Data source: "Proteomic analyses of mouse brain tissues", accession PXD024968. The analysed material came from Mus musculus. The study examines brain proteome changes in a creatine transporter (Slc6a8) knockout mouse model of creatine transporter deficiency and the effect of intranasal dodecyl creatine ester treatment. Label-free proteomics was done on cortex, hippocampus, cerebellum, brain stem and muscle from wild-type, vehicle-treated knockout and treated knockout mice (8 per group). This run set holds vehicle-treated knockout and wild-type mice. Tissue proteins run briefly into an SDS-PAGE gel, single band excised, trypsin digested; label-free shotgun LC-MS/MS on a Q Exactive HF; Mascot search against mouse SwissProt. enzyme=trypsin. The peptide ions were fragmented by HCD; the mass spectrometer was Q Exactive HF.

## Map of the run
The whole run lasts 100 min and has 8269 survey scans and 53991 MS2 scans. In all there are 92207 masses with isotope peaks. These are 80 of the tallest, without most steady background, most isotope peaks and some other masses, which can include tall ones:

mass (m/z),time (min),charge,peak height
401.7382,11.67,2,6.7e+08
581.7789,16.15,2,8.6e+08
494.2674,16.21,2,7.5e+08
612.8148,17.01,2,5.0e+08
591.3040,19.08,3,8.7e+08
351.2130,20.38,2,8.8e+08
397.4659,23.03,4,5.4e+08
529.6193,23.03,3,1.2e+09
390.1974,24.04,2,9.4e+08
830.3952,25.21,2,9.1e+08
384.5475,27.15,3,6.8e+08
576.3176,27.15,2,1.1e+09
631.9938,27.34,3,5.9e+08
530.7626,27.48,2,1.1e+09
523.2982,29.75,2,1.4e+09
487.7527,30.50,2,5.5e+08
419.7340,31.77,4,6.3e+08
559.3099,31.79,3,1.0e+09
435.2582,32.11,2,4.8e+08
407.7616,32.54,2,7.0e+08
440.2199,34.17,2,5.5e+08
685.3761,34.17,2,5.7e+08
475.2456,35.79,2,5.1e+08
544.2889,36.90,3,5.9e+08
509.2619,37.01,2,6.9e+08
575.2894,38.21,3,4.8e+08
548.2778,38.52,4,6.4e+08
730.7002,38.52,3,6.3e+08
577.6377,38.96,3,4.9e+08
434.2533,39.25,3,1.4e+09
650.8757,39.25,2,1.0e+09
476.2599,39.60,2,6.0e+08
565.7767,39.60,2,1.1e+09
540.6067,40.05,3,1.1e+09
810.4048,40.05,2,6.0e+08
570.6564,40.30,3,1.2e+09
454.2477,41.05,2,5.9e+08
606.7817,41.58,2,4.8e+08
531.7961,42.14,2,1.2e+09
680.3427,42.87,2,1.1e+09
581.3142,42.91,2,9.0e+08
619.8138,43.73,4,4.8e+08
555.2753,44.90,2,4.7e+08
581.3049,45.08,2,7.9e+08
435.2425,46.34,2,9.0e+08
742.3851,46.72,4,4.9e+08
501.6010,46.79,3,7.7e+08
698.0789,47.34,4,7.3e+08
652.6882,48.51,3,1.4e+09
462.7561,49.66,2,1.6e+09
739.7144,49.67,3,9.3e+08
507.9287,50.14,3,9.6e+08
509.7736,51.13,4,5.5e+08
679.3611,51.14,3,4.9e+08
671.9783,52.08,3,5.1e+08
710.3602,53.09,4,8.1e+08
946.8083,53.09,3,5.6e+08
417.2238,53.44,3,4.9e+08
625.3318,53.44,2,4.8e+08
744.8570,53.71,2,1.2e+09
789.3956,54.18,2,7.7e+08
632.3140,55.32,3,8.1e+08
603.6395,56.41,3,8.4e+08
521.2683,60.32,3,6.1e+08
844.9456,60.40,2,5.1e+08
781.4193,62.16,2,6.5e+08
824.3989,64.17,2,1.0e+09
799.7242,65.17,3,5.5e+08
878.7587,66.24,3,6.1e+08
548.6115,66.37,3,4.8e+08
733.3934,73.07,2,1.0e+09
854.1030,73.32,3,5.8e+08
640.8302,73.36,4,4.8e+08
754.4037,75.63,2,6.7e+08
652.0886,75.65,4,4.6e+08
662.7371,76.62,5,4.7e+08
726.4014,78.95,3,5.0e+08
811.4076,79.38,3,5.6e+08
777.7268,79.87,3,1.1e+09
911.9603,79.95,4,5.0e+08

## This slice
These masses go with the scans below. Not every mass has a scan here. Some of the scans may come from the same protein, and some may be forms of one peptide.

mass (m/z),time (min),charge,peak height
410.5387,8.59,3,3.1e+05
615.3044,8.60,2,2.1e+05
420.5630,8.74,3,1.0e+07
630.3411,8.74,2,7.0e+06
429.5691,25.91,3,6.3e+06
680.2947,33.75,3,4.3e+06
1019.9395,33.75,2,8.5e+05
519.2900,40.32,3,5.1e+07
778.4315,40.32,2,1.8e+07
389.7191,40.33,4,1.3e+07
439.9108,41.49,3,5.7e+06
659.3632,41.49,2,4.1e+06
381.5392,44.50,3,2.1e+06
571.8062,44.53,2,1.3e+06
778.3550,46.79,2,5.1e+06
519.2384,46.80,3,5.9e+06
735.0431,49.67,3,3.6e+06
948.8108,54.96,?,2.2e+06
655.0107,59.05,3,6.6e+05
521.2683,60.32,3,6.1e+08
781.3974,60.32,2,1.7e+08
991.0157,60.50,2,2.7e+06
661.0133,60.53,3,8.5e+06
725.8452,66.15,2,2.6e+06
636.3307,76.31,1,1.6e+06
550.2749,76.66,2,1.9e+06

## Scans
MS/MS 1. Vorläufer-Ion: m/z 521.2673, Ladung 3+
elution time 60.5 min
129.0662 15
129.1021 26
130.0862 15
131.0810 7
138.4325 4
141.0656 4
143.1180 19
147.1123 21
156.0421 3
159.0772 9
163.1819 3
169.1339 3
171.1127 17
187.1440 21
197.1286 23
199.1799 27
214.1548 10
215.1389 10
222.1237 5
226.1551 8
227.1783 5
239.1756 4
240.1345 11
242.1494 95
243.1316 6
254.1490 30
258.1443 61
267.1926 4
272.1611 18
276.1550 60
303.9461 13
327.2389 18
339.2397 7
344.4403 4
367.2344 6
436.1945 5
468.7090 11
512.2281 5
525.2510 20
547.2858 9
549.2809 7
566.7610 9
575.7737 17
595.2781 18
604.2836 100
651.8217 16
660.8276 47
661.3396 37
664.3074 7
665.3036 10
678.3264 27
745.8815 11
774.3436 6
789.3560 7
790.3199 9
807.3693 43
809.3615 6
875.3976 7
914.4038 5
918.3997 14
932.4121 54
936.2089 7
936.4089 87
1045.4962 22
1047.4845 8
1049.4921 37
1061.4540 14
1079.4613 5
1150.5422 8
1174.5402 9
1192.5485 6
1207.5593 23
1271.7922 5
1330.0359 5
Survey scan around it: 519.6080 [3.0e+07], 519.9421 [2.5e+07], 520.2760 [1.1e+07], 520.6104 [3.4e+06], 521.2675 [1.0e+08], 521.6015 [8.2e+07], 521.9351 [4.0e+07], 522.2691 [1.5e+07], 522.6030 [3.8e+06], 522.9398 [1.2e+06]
Rank 1: AGLLGTLEEMRDEK [99%]
Source protein: Myosin-4 (Myh4, Q5SX39)
Interpreted peaks: {"y1": 147.1123, "y2": 276.1550, "y4": 547.2858, "y5": 678.3264, "y6": 807.3693, "y7": 936.4089, "y7++": 468.7090, "y8": 1049.4921, "y8++": 525.2510, "y9": 1150.5422, "y9++": 575.7737, "y10": 1207.5593, "y10++": 604.2836, "y11++": 660.8276, "y13++": 745.8815, "b2": 129.0662, "b3": 242.1494, "y1-H2O": 129.1021, "y1-NH3": 130.0862, "y2-H2O": 258.1443, "y6-H2O": 789.3560, "y7-H2O": 918.3997, "y9-H2O++": 566.7610, "y10-H2O++": 595.2781, "y11-H2O++": 651.8217, "a3": 214.1548, "int(GT-CO)": 131.0810, "int(GT-H2O)": 141.0656, "int(GL-CO)": 143.1180, "int(GT)": 159.0772, "int(GL)": 171.1127, "int(TL-CO)": 187.1440, "int(TL-H2O)": 197.1286, "int(TL)": 215.1389, "int(LGT-H2O)": 254.1490, "int(LGT)": 272.1611}

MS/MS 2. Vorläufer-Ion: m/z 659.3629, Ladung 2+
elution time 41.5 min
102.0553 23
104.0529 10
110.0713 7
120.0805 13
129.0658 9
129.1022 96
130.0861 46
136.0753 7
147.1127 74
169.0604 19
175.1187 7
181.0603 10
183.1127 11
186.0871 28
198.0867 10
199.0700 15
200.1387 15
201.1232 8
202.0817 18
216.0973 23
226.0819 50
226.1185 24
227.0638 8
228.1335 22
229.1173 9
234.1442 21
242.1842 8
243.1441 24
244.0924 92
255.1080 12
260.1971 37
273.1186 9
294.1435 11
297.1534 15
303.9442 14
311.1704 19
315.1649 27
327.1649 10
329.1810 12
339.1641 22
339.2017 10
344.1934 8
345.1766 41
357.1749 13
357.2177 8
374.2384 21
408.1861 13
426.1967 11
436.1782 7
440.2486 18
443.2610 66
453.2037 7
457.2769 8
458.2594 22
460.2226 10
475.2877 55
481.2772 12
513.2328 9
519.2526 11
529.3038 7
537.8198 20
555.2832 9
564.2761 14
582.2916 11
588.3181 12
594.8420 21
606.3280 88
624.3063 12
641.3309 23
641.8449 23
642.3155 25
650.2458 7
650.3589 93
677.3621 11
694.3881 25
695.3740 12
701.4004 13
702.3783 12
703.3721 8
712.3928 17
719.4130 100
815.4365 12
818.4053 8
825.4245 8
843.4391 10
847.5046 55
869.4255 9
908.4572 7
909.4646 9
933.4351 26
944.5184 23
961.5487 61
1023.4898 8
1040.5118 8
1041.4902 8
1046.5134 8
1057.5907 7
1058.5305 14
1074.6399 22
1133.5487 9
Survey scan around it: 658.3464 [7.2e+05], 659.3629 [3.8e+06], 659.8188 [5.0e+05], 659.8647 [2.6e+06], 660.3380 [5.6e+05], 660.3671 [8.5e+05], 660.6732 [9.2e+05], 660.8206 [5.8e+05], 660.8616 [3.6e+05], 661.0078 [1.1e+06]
Rank 1: ENLNKLMTNLK [99%]
Source protein: Myosin-4 (Myh4, Q5SX39) (or a close relative)
Interpreted peaks: {"y1": 147.1127, "y2": 260.1971, "y3": 374.2384, "y4": 475.2877, "y5": 606.3280, "y6": 719.4130, "y7": 847.5046, "y8": 961.5487, "y8++": 481.2772, "y9": 1074.6399, "y9++": 537.8198, "y10++": 594.8420, "b2": 244.0924, "b3": 357.1749, "b6": 712.3928, "b7": 843.4391, "b9": 1058.5305, "y1-H2O": 129.1022, "y1-NH3": 130.0861, "y2-H2O": 242.1842, "y4-H2O": 457.2769, "y4-NH3": 458.2594, "y5-H2O": 588.3181, "y6-H2O": 701.4004, "y6-NH3": 702.3783, "y8-NH3": 944.5184, "y9-NH3++": 529.3038, "b2-H2O": 226.0819, "b2-NH3": 227.0638, "b3-H2O": 339.1641, "b5-NH3": 582.2916, "b6-H2O": 694.3881, "b6-NH3": 695.3740, "b7-H2O": 825.4245, "b9-H2O": 1040.5118, "a1": 102.0553, "a2": 216.0973, "a3": 329.1810, "precursor-H2O++": 650.3589, "int(NL-CO)": 200.1387, "int(NL)": 228.1335, "int(NK)": 243.1441, "int(LMTN)": 460.2226, "M immonium": 104.0529}

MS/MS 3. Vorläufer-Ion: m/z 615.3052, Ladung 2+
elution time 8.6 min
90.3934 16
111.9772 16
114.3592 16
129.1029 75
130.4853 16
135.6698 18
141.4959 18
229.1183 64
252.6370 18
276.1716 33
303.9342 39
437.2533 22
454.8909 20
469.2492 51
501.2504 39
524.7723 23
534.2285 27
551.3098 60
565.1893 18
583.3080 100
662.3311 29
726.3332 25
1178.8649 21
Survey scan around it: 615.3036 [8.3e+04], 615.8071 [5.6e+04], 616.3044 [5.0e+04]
Rank 1: VEFKKM(ox)M(ox)ER [90%]
Source protein: Myosin-4 (Myh4, Q5SX39)
Interpreted peaks: {"y5": 726.3332, "y7++": 501.2504, "b2": 229.1183, "y5-CH4SO": 662.3311, "y7-CH4SO++": 469.2492, "precursor-CH4SO++": 583.3080}

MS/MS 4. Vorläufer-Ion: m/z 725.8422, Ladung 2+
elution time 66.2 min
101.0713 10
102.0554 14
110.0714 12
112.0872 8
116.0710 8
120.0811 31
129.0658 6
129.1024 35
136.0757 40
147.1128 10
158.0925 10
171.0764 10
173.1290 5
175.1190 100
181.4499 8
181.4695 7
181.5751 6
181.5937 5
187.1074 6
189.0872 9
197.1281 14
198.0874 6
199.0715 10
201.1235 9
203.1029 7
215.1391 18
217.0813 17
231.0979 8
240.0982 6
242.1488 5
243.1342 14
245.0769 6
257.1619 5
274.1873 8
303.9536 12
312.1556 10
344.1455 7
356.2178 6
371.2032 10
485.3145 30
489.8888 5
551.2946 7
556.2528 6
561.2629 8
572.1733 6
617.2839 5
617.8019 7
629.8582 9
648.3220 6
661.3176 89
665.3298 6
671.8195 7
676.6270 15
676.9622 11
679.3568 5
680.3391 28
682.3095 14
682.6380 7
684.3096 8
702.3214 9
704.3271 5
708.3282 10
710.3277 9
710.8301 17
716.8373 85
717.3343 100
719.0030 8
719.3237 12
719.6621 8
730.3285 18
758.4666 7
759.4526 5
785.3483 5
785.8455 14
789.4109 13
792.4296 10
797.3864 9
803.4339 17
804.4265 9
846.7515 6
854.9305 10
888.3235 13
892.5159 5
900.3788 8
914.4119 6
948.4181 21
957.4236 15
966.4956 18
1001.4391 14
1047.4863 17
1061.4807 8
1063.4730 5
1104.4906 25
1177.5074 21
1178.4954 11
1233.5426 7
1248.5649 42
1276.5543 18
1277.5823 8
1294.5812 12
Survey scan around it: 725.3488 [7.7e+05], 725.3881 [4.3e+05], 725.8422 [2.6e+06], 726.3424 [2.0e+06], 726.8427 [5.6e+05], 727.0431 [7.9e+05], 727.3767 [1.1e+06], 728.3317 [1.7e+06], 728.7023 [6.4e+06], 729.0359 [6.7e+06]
Rank 1: none found

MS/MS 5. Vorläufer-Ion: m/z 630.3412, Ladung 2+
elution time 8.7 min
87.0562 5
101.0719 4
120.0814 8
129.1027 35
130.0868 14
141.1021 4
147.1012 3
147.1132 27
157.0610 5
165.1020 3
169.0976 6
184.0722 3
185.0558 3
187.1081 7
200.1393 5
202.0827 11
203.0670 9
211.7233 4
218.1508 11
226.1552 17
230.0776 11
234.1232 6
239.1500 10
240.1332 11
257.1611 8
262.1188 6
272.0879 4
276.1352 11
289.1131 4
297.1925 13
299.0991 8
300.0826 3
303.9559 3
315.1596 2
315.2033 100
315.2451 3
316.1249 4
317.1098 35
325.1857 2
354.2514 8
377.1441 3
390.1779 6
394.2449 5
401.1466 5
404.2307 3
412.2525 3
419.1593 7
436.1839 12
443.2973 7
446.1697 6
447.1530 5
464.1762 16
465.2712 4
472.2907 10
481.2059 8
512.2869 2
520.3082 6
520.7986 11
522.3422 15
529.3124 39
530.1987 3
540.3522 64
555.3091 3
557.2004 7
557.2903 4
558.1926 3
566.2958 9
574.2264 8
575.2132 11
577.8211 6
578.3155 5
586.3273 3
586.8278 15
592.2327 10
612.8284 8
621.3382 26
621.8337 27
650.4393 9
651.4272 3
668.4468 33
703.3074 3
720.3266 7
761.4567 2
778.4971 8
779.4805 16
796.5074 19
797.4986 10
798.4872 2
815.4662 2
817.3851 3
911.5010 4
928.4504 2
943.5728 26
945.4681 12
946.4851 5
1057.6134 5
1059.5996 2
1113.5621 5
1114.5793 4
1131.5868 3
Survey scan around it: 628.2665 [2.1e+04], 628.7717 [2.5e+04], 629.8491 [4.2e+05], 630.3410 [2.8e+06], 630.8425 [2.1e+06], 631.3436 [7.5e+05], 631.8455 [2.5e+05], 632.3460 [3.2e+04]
Rank 1: SN(deam)NFQKPKPAK [99%]
Source protein: Myosin-4 (Myh4, Q5SX39) (or a close relative)
Interpreted peaks: {"y1": 147.1132, "y2": 218.1508, "y3": 315.2033, "y4": 443.2973, "y5": 540.3522, "y6": 668.4468, "y7": 796.5074, "y8": 943.5728, "y8++": 472.2907, "y9": 1057.6134, "y9++": 529.3124, "y10++": 586.8278, "b2": 203.0670, "b3": 317.1098, "b4": 464.1762, "b5": 592.2327, "b6": 720.3266, "b7": 817.3851, "b10": 1113.5621, "b10++": 557.2903, "y1-H2O": 129.1027, "y1-NH3": 130.0868, "y2-H2O": 200.1393, "y3-H2O": 297.1925, "y6-NH3": 651.4272, "y7-NH3": 779.4805, "y9-NH3++": 520.7986, "y10-NH3++": 578.3155, "b2-H2O": 185.0558, "b3-H2O": 299.0991, "b3-NH3": 300.0826, "b4-H2O": 446.1697, "b4-NH3": 447.1530, "b5-H2O": 574.2264, "b5-NH3": 575.2132, "b6-NH3": 703.3074, "b8-NH3": 928.4504, "a3": 289.1131, "a4": 436.1839, "precursor-H2O++": 621.3382, "precursor-NH3++": 621.8337, "int(PA-CO)": 141.1021, "int(PA)": 169.0976, "int(N(deam)N-CO)": 202.0827, "int(KP)": 226.1552, "int(N(deam)N)": 230.0776, "int(NF-CO)": 234.1232, "int(QK)": 257.1611, "int(NF)": 262.1188, "int(FQ)": 276.1352, "int(KPK)": 354.2514, "int(N(deam)NF)": 377.1441, "int(NFQ)": 390.1779, "int(PKPA)": 394.2449, "int(FQK)": 404.2307, "N immonium": 87.0562, "Q immonium": 101.0719, "F immonium": 120.0814}

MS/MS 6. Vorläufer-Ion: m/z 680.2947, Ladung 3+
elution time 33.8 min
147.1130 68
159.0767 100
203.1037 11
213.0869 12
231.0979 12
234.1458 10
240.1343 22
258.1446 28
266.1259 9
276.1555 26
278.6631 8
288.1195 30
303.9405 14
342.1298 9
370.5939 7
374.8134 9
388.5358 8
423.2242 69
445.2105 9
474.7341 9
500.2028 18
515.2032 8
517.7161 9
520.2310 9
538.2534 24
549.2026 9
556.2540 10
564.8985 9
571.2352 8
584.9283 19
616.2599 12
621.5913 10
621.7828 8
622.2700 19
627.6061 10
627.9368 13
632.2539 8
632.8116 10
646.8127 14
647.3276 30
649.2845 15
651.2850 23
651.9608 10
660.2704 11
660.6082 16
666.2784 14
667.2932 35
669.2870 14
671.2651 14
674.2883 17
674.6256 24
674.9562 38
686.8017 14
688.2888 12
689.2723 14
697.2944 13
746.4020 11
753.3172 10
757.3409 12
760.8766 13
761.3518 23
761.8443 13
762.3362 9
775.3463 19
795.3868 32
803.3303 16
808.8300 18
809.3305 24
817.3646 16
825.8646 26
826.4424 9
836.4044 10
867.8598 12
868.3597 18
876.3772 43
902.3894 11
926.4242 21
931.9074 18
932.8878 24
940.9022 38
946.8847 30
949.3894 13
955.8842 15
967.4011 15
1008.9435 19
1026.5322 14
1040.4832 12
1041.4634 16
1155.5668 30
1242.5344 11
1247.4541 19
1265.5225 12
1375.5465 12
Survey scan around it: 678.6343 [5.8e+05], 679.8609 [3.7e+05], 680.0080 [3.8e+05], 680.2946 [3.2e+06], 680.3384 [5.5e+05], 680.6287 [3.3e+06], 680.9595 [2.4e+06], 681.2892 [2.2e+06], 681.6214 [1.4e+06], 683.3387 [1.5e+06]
Rank 1: SAETEKEMANMKEDFEK, carrying a sodium ion in place of a proton (+21.982 Da) at an undetermined site [90%]
Source protein: Myosin-4 (Myh4, Q5SX39)
Interpreted peaks: {"y1": 147.1130, "y2": 276.1555, "y3": 423.2242, "y4": 538.2534, "y5": 667.2932, "y6": 795.3868, "y7": 926.4242, "y8": 1040.4832, "y9++": 556.2540, "y10": 1242.5344, "y10++": 621.7828, "y11++": 697.2944, "y12++": 761.3518, "y13++": 825.8646, "y14++": 876.3772, "y15++": 940.9022, "y15+++": 627.6061, "y16+++": 651.2850, "b2": 159.0767, "b3": 288.1195, "b9++": 500.2028, "b12++": 686.8017, "b14++": 808.8300, "b16++": 946.8847, "y2-H2O": 258.1446, "y4-H2O": 520.2310, "y5-H2O": 649.2845, "y11-H2O": 1375.5465, "y11-H2O++": 688.2888, "y14-NH3++": 867.8598, "y15-H2O++": 931.9074, "y16-H2O++": 967.4011, "precursor-H2O+++": 674.2883, "precursor-NH3+++": 674.6256, "int(ET-CO)": 203.1037, "int(ET-H2O)": 213.0869, "int(ET)": 231.0979, "y15+++ isotope": 627.9368, "precursor-NH3+++ isotope": 674.9562, "b14++ isotope": 809.3305, "y14-NH3++ isotope": 868.3597}

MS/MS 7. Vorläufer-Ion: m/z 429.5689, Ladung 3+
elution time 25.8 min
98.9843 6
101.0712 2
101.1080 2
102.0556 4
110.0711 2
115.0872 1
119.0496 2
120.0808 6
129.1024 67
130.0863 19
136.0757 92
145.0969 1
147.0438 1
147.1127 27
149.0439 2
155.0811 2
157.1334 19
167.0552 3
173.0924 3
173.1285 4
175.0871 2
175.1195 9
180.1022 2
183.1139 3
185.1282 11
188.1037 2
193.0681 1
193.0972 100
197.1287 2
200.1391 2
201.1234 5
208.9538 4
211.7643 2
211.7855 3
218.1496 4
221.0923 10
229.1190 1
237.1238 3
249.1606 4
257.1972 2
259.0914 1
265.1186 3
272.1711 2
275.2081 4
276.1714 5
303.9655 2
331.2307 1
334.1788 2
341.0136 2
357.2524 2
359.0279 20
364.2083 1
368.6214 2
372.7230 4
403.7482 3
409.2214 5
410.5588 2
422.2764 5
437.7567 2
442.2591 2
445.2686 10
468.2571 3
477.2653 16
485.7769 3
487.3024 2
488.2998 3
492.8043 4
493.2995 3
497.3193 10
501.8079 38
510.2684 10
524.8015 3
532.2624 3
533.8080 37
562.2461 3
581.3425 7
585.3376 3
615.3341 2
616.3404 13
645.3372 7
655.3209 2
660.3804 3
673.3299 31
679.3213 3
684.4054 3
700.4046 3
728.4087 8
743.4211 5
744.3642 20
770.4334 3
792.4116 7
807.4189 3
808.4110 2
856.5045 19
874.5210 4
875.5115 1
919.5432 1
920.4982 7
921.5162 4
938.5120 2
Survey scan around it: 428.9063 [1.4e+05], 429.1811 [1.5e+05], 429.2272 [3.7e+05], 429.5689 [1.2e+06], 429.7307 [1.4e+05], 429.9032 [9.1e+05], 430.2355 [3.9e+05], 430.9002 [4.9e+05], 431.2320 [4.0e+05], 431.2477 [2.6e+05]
Rank 1: GYLM(ox)RVEFKK [99%]
Source protein: Myosin-4 (Myh4, Q5SX39)
Interpreted peaks: {"y1": 147.1127, "y2": 275.2081, "y3": 422.2764, "y6++": 403.7482, "y7++": 477.2653, "y8++": 533.8080, "y9++": 615.3341, "y9+++": 410.5588, "b2": 221.0923, "b3": 334.1788, "y1-H2O": 129.1024, "y1-NH3": 130.0863, "y2-H2O": 257.1972, "y7-CH4SO++": 445.2686, "y7-H2O++": 468.2571, "y8-CH4SO++": 501.8079, "y8-H2O++": 524.8015, "a2": 193.0972, "int(VE-CO)": 201.1234, "int(VE)": 229.1190, "int(FK)": 276.1714, "K immonium": 101.1080, "E immonium": 102.0556, "F immonium": 120.0808, "Y immonium": 136.0757}

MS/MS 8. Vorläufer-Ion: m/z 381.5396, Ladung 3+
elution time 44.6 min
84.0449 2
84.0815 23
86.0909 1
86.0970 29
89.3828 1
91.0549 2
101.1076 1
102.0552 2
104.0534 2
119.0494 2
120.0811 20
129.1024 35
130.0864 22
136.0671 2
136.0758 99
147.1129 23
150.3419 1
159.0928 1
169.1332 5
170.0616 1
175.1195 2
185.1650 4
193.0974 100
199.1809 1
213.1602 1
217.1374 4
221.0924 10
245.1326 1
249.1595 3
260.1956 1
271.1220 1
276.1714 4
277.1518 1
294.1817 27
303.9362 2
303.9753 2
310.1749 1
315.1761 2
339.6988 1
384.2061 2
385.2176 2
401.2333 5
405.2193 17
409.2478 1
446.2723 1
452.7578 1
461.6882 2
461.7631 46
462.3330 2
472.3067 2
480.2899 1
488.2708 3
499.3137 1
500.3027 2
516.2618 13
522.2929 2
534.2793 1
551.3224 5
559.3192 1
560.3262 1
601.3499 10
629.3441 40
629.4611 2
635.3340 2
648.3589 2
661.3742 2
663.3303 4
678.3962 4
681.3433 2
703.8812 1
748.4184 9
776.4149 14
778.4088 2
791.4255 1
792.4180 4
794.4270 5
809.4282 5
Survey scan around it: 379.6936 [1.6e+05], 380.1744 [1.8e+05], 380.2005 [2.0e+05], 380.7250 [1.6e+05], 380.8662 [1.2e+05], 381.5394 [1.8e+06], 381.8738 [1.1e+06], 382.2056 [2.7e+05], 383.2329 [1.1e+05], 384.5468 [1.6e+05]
Compared with scan 7, this peptide measures about 144.09 Da lighter. The peaks in common include scan 7's b2 and y1. Shifted by that mass, divided by the ion's charge: that scan's y7++ to 405.2193 (y6++ here), y8++ to 461.7631 (y7++ here).
Rank 1: GYLMRVEFK [99%]
Source protein: Myosin-4 (Myh4, Q5SX39)
Interpreted peaks: {"y1": 147.1129, "y2": 294.1817, "y4": 522.2929, "y5": 678.3962, "y5++": 339.6988, "y6": 809.4282, "y6++": 405.2193, "y7++": 461.7631, "b2": 221.0924, "y1-H2O": 129.1024, "y1-NH3": 130.0864, "y2-H2O": 276.1714, "y2-NH3": 277.1518, "y5-NH3": 661.3742, "y6-H2O": 791.4255, "y7-H2O++": 452.7578, "a2": 193.0974, "int(LM-CO)": 217.1374, "int(LM)": 245.1326, "int(RVE)": 385.2176, "int(LMR)": 401.2333, "int(LMRV)": 500.3027, "int(MRVE)": 516.2618, "E-H2O immonium": 84.0449, "K-NH3 immonium": 84.0815, "L/I immonium": 86.0970, "K immonium": 101.1076, "E immonium": 102.0552, "M immonium": 104.0534, "F immonium": 120.0811, "Y immonium": 136.0758}

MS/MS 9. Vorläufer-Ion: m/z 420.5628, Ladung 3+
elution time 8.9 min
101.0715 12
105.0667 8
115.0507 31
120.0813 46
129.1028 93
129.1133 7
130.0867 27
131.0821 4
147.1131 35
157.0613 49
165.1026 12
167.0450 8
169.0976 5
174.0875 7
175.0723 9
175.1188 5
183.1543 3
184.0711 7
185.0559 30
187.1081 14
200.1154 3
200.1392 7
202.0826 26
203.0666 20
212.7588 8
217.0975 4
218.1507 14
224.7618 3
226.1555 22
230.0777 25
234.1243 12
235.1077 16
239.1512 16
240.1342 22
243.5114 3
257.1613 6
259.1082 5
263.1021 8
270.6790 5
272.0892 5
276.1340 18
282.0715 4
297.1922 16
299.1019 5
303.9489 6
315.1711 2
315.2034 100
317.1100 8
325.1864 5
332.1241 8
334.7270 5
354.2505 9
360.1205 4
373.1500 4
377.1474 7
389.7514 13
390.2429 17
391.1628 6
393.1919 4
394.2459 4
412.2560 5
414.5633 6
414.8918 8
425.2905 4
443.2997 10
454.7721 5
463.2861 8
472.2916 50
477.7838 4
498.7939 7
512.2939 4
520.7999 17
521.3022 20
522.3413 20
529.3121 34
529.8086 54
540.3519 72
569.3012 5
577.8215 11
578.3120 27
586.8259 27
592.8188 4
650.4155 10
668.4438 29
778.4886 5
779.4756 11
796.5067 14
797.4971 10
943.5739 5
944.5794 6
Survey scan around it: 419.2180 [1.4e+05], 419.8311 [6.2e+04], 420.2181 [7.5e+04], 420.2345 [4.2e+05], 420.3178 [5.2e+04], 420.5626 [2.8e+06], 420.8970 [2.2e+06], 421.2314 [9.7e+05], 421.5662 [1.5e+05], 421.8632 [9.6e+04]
Same neutral mass as scan 5, in a different charge state and at about the same time. A modification may sit on another residue here, which would move the fragments between the two sites. Shared peaks include that scan's y3, y4, y5, y6, y7, y8, y8++ and y10++.
Rank 1: SNN(deam)FQKPKPAK [80%] or SN(deam)NFQKPKPAK [20%]
Source protein: Myosin-4 (Myh4, Q5SX39) (or a close relative)
Interpreted peaks (first sequence): {"y1": 147.1131, "y2": 218.1507, "y3": 315.2034, "y4": 443.2997, "y5": 540.3519, "y5++": 270.6790, "y6": 668.4438, "y6++": 334.7270, "y7": 796.5067, "y8": 943.5739, "y8++": 472.2916, "y9++": 529.8086, "y10++": 586.8259, "b2": 202.0826, "b3": 317.1100, "y1-H2O": 129.1028, "y1-NH3": 130.0867, "y2-H2O": 200.1392, "y3-H2O": 297.1922, "y4-H2O": 425.2905, "y7-NH3": 779.4756, "y7-NH3++": 390.2429, "y10-NH3++": 578.3120, "b2-H2O": 184.0711, "b2-NH3": 185.0559, "b3-H2O": 299.1019, "a2": 174.0875, "precursor-H2O+++": 414.5633, "precursor-NH3+++": 414.8918, "int(PA)": 169.0976, "int(KP)": 226.1555, "int(NN(deam))": 230.0777, "int(N(deam)F-CO)": 235.1077, "int(QK)": 257.1613, "int(N(deam)F)": 263.1021, "int(FQ)": 276.1340, "int(KPK)": 354.2505, "int(NN(deam)F)": 377.1474, "int(N(deam)FQ)": 391.1628, "int(PKPA)": 394.2459, "Q immonium": 101.0715, "F immonium": 120.0813, "y8 isotope": 944.5794}

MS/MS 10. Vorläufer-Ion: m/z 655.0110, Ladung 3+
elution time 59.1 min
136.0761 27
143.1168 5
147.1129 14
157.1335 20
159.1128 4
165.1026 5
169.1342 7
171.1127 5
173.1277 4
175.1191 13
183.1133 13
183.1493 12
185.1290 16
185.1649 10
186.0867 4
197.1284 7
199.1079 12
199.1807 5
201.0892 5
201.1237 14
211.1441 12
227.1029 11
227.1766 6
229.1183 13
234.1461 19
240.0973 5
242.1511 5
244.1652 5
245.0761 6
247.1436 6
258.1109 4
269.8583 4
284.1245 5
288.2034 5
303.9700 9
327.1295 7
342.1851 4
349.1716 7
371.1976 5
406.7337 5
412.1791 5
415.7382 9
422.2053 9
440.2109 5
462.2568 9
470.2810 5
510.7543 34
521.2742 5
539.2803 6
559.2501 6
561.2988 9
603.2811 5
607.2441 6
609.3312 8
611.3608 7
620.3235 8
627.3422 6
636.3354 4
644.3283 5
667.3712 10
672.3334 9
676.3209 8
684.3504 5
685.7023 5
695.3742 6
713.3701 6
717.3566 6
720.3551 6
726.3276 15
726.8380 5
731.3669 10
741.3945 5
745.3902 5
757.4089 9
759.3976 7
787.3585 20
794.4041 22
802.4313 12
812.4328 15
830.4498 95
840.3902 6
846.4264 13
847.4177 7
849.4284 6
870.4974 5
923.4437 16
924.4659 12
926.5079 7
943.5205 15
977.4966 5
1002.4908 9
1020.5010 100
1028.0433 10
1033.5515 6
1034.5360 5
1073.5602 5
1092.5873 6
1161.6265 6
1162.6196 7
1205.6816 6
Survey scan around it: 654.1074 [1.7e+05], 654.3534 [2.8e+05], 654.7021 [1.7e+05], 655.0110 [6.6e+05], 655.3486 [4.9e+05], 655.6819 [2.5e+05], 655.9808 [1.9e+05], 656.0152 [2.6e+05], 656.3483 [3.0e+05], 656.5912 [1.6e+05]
Rank 1: YKVLN(-nh3)ASAIPEGQFIDSK [65%] or none of these [35%]
Source protein: Myosin-4 (Myh4, Q5SX39) (or a close relative), if the peptide is right
Interpreted peaks: {"y1": 147.1129, "y2": 234.1461, "y3": 349.1716, "y4": 462.2568, "y5": 609.3312, "y7": 794.4041, "y8": 923.4437, "y9": 1020.5010, "y9++": 510.7543, "b7": 759.3976, "b8": 830.4498, "b9": 943.5205, "y6-NH3": 720.3551, "y9-H2O": 1002.4908, "b7-H2O": 741.3945, "b7-H2O++": 371.1976, "b8-H2O": 812.4328, "b9-NH3": 926.5079, "int(AI-CO)": 157.1335, "int(IP-CO)": 183.1493, "int(AI)": 185.1290, "int(GQ)": 186.0867, "int(PE-CO)": 199.1079, "int(ID-CO)": 201.1237, "int(IP)": 211.1441, "int(PE)": 227.1029, "int(ID)": 229.1183, "int(PEG)": 284.1245, "int(N(-nh3)ASA)": 327.1295, "int(PEGQF)": 559.2501, "int(PEGQFI)": 672.3334, "Y immonium": 136.0761}

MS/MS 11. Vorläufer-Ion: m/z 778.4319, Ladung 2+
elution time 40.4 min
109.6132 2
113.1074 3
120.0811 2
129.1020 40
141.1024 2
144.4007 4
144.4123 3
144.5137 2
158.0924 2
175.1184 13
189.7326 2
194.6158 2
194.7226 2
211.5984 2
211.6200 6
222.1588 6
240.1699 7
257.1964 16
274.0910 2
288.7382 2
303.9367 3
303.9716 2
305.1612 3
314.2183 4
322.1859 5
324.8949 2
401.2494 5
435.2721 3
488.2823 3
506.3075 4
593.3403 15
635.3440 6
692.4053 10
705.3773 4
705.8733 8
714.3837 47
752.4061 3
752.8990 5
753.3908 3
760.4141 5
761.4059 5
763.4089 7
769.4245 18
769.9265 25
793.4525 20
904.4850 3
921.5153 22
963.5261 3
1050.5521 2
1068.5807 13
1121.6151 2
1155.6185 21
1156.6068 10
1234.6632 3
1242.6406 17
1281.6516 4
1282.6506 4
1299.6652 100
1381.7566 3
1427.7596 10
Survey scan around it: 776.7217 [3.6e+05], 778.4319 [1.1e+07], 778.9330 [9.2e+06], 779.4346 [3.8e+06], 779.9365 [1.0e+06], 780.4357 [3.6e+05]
Rank 1: KKGSSFQTVSALFR [99%]
Source protein: Myosin-4 (Myh4, Q5SX39) (or a close relative)
Interpreted peaks: {"y1": 175.1184, "y2": 322.1859, "y3": 435.2721, "y4": 506.3075, "y5": 593.3403, "y6": 692.4053, "y7": 793.4525, "y8": 921.5153, "y9": 1068.5807, "y10": 1155.6185, "y11": 1242.6406, "y12": 1299.6652, "y13": 1427.7596, "y13++": 714.3837, "b2": 257.1964, "b3": 314.2183, "b4": 401.2494, "b5": 488.2823, "b6": 635.3440, "b7": 763.4089, "b9": 963.5261, "b10": 1050.5521, "b12": 1234.6632, "b13": 1381.7566, "y1-NH3": 158.0924, "y2-NH3": 305.1612, "y8-NH3": 904.4850, "y12-H2O": 1281.6516, "y12-NH3": 1282.6506, "y13-H2O++": 705.3773, "y13-NH3++": 705.8733, "b2-NH3": 240.1699, "precursor-H2O++": 769.4245, "precursor-NH3++": 769.9265, "F immonium": 120.0811}

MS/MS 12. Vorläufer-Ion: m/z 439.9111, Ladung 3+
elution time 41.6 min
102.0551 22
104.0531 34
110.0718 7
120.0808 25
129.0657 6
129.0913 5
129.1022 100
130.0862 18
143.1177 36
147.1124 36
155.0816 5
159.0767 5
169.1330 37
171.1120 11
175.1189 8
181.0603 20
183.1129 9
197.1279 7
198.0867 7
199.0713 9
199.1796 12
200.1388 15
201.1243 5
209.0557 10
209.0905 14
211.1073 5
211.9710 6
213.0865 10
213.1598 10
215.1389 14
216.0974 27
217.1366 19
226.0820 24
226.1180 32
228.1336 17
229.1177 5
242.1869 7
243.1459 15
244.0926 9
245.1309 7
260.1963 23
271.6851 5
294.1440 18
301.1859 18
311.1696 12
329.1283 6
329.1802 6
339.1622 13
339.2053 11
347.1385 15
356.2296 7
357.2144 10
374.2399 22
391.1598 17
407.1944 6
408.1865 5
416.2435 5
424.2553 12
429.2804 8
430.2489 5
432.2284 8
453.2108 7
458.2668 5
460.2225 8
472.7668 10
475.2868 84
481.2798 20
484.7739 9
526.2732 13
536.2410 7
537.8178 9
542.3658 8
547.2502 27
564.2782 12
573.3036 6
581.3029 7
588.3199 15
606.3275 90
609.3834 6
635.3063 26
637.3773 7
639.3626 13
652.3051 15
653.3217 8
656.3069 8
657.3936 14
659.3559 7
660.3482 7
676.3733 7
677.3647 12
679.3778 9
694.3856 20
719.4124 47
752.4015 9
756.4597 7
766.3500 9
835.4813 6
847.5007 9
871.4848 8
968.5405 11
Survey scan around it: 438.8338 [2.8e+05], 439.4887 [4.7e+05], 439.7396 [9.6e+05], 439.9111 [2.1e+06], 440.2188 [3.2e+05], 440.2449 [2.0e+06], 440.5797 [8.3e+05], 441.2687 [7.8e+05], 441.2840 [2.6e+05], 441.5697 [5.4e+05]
The same neutral mass as scan 2, at another charge and at about the same time. Recurring here: scan 2's y2, y3, y4, y5, y6, y7, y8++ and y9++.
Rank 1: ENLNKLMTNLK [99%]
Source protein: Myosin-4 (Myh4, Q5SX39) (or a close relative)
Interpreted peaks: {"y1": 147.1124, "y2": 260.1963, "y3": 374.2399, "y4": 475.2868, "y5": 606.3275, "y6": 719.4124, "y7": 847.5007, "y7++": 424.2553, "y8++": 481.2798, "y9++": 537.8178, "b2": 244.0926, "y1-H2O": 129.1022, "y1-NH3": 130.0862, "y2-H2O": 242.1869, "y3-H2O": 356.2296, "y3-NH3": 357.2144, "y5-H2O": 588.3199, "y8-NH3++": 472.7668, "b2-H2O": 226.0820, "b3-H2O": 339.1622, "b4-H2O": 453.2108, "b5-H2O": 581.3029, "b6-H2O": 694.3856, "a1": 102.0551, "a2": 216.0974, "a3": 329.1802, "int(MTN-H2O)": 329.1283, "int(MTN)": 347.1385, "int(LMTN)": 460.2225, "M immonium": 104.0531}

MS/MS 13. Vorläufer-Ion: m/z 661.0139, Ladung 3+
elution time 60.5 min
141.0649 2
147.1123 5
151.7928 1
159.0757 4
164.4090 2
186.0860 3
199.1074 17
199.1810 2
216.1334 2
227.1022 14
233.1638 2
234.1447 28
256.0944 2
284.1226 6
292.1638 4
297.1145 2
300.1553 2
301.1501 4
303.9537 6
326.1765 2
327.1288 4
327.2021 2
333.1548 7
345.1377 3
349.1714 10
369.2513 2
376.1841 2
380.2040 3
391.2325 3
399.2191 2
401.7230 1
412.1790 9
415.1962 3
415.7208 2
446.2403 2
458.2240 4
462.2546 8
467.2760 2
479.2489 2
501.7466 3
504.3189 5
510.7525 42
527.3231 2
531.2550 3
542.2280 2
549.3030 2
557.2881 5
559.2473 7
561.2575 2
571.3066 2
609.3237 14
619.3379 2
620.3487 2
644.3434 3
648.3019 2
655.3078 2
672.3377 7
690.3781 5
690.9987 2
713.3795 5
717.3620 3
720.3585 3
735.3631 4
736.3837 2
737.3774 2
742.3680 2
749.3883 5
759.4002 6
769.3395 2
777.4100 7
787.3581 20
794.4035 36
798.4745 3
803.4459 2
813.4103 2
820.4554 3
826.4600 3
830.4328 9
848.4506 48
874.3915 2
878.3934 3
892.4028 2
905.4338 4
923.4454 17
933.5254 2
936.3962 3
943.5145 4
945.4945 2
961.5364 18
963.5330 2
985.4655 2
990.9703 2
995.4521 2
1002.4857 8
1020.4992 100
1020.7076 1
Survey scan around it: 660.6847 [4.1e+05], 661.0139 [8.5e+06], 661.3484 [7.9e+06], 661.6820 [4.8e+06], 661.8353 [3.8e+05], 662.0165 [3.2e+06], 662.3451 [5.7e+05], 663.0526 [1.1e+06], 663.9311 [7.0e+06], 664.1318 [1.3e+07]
Rank 1: YKVLN(deam)ASAIPEGQFIDSK [99%]
Source protein: Myosin-4 (Myh4, Q5SX39) (or a close relative)
Interpreted peaks: {"y1": 147.1123, "y2": 234.1447, "y3": 349.1714, "y4": 462.2546, "y5": 609.3237, "y6": 737.3774, "y7": 794.4035, "y8": 923.4454, "y9": 1020.4992, "y9++": 510.7525, "b2": 292.1638, "b3": 391.2325, "b4": 504.3189, "b5": 619.3379, "b6": 690.3781, "b7": 777.4100, "b8": 848.4506, "b9": 961.5364, "y2-H2O": 216.1334, "y6-NH3": 720.3585, "y8-H2O": 905.4338, "y9-H2O": 1002.4857, "y9-H2O++": 501.7466, "b7-H2O": 759.4002, "b7-H2O++": 380.2040, "b8-H2O": 830.4328, "b8-H2O++": 415.7208, "b9-H2O": 943.5145, "a8": 820.4554, "int(AS-H2O)": 141.0649, "int(AS)": 159.0757, "int(GQ)": 186.0860, "int(PE-CO)": 199.1074, "int(PE)": 227.1022, "int(PEG)": 284.1226, "int(LN(deam)A)": 300.1553, "int(GQF)": 333.1548, "int(N(deam)ASA)": 345.1377, "int(FID)": 376.1841, "int(PEGQ)": 412.1790, "int(GQFI)": 446.2403, "int(PEGQF)": 559.2473, "int(PEGQFI)": 672.3377}

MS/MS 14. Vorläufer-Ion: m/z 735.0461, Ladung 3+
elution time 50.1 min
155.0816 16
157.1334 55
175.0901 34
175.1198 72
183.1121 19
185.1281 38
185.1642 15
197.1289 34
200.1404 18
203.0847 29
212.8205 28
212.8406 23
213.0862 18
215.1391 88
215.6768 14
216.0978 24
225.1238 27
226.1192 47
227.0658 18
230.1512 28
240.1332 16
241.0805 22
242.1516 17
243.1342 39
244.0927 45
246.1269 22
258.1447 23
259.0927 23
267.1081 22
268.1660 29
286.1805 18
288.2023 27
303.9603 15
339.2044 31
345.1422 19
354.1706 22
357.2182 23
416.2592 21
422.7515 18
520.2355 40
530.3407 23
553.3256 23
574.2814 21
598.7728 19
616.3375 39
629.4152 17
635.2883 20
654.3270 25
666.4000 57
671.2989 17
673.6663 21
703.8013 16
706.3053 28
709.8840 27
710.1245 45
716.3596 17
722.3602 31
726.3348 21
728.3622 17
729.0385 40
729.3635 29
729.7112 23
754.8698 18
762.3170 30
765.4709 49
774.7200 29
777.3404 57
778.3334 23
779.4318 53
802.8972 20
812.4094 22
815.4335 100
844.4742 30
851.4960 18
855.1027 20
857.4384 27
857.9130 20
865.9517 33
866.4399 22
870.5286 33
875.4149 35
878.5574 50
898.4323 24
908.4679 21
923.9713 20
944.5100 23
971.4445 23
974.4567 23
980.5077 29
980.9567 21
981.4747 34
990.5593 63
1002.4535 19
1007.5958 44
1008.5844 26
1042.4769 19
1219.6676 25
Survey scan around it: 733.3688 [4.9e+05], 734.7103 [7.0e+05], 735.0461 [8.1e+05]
Rank 1: NETKTPGAMEHELVLHQLR [99%]
Source protein: Myosin-4 (Myh4, Q5SX39) (or a close relative)
Interpreted peaks: {"y1": 175.1198, "y2": 288.2023, "y3": 416.2592, "y4": 553.3256, "y5": 666.4000, "y6": 765.4709, "y7": 878.5574, "y8": 1007.5958, "y14++": 815.4335, "y15++": 865.9517, "y17++": 980.5077, "b2": 244.0927, "b3": 345.1422, "b5": 574.2814, "b7": 728.3622, "b11++": 598.7728, "y8-NH3": 990.5593, "y15-NH3++": 857.4384, "b2-NH3": 227.0658, "a2": 216.0978, "precursor-H2O+++": 729.0385, "precursor-NH3+++": 729.3635, "int(PGA)": 226.1192}

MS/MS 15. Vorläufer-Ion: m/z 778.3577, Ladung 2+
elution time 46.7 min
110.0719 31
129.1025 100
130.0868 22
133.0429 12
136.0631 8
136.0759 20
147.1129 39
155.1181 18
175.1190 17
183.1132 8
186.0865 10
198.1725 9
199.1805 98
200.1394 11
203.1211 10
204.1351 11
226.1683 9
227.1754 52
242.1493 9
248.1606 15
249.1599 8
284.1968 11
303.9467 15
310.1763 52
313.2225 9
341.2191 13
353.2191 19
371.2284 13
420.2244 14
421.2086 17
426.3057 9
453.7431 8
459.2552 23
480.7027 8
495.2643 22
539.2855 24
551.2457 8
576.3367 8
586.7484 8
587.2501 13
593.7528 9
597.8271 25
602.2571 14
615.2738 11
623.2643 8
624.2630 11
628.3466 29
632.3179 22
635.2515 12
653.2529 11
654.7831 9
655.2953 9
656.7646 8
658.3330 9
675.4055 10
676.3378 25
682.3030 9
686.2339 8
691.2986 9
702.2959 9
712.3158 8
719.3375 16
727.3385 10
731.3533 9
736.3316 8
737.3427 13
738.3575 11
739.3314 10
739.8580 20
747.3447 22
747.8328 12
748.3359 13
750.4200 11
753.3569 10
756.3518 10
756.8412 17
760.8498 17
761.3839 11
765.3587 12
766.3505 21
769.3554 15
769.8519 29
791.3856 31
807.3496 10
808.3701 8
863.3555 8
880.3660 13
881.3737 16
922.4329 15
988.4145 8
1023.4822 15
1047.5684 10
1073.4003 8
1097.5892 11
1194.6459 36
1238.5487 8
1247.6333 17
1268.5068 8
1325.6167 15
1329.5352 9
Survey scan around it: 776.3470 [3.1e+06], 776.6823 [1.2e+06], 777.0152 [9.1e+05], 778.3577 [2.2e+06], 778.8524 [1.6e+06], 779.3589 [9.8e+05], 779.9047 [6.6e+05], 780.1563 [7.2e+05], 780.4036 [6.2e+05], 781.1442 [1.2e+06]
Rank 1: LLGSIDIDHTQYK plus an iron(III) ion in place of three protons (+52.911 Da), site not determined [90%]
Source protein: Myosin-4 (Myh4, Q5SX39) (or a close relative)
Interpreted peaks: {"y1": 147.1129, "y2": 310.1763, "y4": 539.2855, "y5": 676.3378, "y11": 1329.5352, "b2": 227.1754, "b3": 284.1968, "b4": 371.2284, "b8": 880.3660, "y1-H2O": 129.1025, "y1-NH3": 130.0868, "y3-H2O": 420.2244, "y3-NH3": 421.2086, "y5-H2O": 658.3330, "b4-H2O": 353.2191, "a2": 199.1805, "precursor-H2O++": 769.3554, "H immonium": 110.0719, "Y immonium": 136.0759}

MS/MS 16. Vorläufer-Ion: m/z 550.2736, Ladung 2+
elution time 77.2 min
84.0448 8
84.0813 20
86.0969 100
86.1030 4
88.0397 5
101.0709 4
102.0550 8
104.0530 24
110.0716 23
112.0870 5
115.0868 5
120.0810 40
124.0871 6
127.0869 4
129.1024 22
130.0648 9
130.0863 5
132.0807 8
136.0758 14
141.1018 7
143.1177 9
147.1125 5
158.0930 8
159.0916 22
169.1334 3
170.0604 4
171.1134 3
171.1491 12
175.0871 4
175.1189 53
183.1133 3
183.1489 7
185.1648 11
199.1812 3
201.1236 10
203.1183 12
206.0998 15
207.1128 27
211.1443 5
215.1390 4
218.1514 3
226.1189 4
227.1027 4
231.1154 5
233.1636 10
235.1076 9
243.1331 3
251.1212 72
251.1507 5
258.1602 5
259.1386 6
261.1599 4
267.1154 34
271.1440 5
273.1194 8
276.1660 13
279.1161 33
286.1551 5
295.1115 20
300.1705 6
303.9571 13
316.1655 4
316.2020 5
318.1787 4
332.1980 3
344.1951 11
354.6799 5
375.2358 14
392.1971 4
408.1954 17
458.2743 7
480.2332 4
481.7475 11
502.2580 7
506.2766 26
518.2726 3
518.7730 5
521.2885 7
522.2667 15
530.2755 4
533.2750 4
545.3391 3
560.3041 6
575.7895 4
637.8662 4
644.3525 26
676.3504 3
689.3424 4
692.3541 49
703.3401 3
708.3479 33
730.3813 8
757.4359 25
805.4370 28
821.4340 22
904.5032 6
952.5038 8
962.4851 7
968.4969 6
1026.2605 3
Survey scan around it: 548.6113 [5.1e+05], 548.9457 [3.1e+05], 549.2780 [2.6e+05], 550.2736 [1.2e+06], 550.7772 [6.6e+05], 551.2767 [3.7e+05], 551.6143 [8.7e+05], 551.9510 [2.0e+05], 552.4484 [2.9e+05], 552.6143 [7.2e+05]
Rank 1: M(ox)FLWMVTR [85%] or MFLWM(ox)VTR [10%]
Source protein: Myosin-4 (Myh4, Q5SX39) (or a close relative)
Interpreted peaks (first sequence): {"y1": 175.1189, "y2": 276.1660, "y3": 375.2358, "y4": 506.2766, "y5": 692.3541, "y6": 805.4370, "y7": 952.5038, "b2": 295.1115, "b3": 408.1954, "y1-NH3": 158.0930, "y2-H2O": 258.1602, "y2-NH3": 259.1386, "b3-CH4SO": 344.1951, "b4-CH4SO": 530.2755, "a2": 267.1154, "precursor-CH4SO++": 518.2726, "L/I immonium": 86.0969, "M immonium": 104.0530, "R-NH3 immonium": 112.0870, "F immonium": 120.0810, "W immonium": 159.0916}

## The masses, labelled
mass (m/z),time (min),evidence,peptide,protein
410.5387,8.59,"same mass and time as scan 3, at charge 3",VEFKKM(ox)M(ox)ER,Myh4
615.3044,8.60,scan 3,VEFKKM(ox)M(ox)ER,Myh4
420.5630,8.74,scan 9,SNN(deam)FQKPKPAK (site uncertain),Myh4 (or a close relative)
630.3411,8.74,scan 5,SN(deam)NFQKPKPAK,Myh4 (or a close relative)
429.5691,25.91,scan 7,GYLM(ox)RVEFKK,Myh4
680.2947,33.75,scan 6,SAETEKEMANMKEDFEK with a sodium ion in place of a proton (+21.982 Da); the site is not settled,Myh4
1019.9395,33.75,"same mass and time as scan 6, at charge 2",SAETEKEMANMKEDFEK + a sodium ion in place of a proton (+21.982 Da) (site open),Myh4
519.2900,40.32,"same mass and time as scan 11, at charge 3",KKGSSFQTVSALFR,Myh4 (or a close relative)
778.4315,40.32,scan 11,KKGSSFQTVSALFR,Myh4 (or a close relative)
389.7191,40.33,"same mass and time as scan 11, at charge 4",KKGSSFQTVSALFR,Myh4 (or a close relative)
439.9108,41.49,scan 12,ENLNKLMTNLK,Myh4 (or a close relative)
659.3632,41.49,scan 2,ENLNKLMTNLK,Myh4 (or a close relative)
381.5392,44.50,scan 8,GYLMRVEFK,Myh4
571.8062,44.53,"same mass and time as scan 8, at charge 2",GYLMRVEFK,Myh4
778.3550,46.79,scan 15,"LLGSIDIDHTQYK and an iron(III) ion in place of three protons (+52.911 Da), position not fixed by the fragments",Myh4 (or a close relative)
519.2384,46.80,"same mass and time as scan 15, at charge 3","LLGSIDIDHTQYK, carrying an iron(III) ion in place of three protons (+52.911 Da) at an undetermined site",Myh4 (or a close relative)
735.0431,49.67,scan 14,NETKTPGAMEHELVLHQLR,Myh4 (or a close relative)
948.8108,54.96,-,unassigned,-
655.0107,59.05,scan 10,YKVLN(-nh3)ASAIPEGQFIDSK (uncertain),"Myh4 (or a close relative), if the peptide is right"
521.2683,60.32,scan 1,AGLLGTLEEMRDEK,Myh4
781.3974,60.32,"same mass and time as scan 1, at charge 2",AGLLGTLEEMRDEK,Myh4
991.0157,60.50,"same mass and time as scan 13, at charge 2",YKVLN(deam)ASAIPEGQFIDSK,Myh4 (or a close relative)
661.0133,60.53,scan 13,YKVLN(deam)ASAIPEGQFIDSK,Myh4 (or a close relative)
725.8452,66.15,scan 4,unassigned,-
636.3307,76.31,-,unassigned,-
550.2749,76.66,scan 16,M(ox)FLWMVTR (site uncertain),Myh4 (or a close relative)

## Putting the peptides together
- Scans 1, 2, 3, 5, 6, 7, 8, 9, 11, 12, 13, 14, 15 and 16: 12 peptides of Myosin-4 (Myh4, Q5SX39). These scans cover residues 438-445, 563-573, 643-667, 680-698, 726-743, 749-761, 771-784, 798-811 and 846-862 of its 1939 residues. 7 of the peptides could also come from a close relative. Scan 10 may belong here too.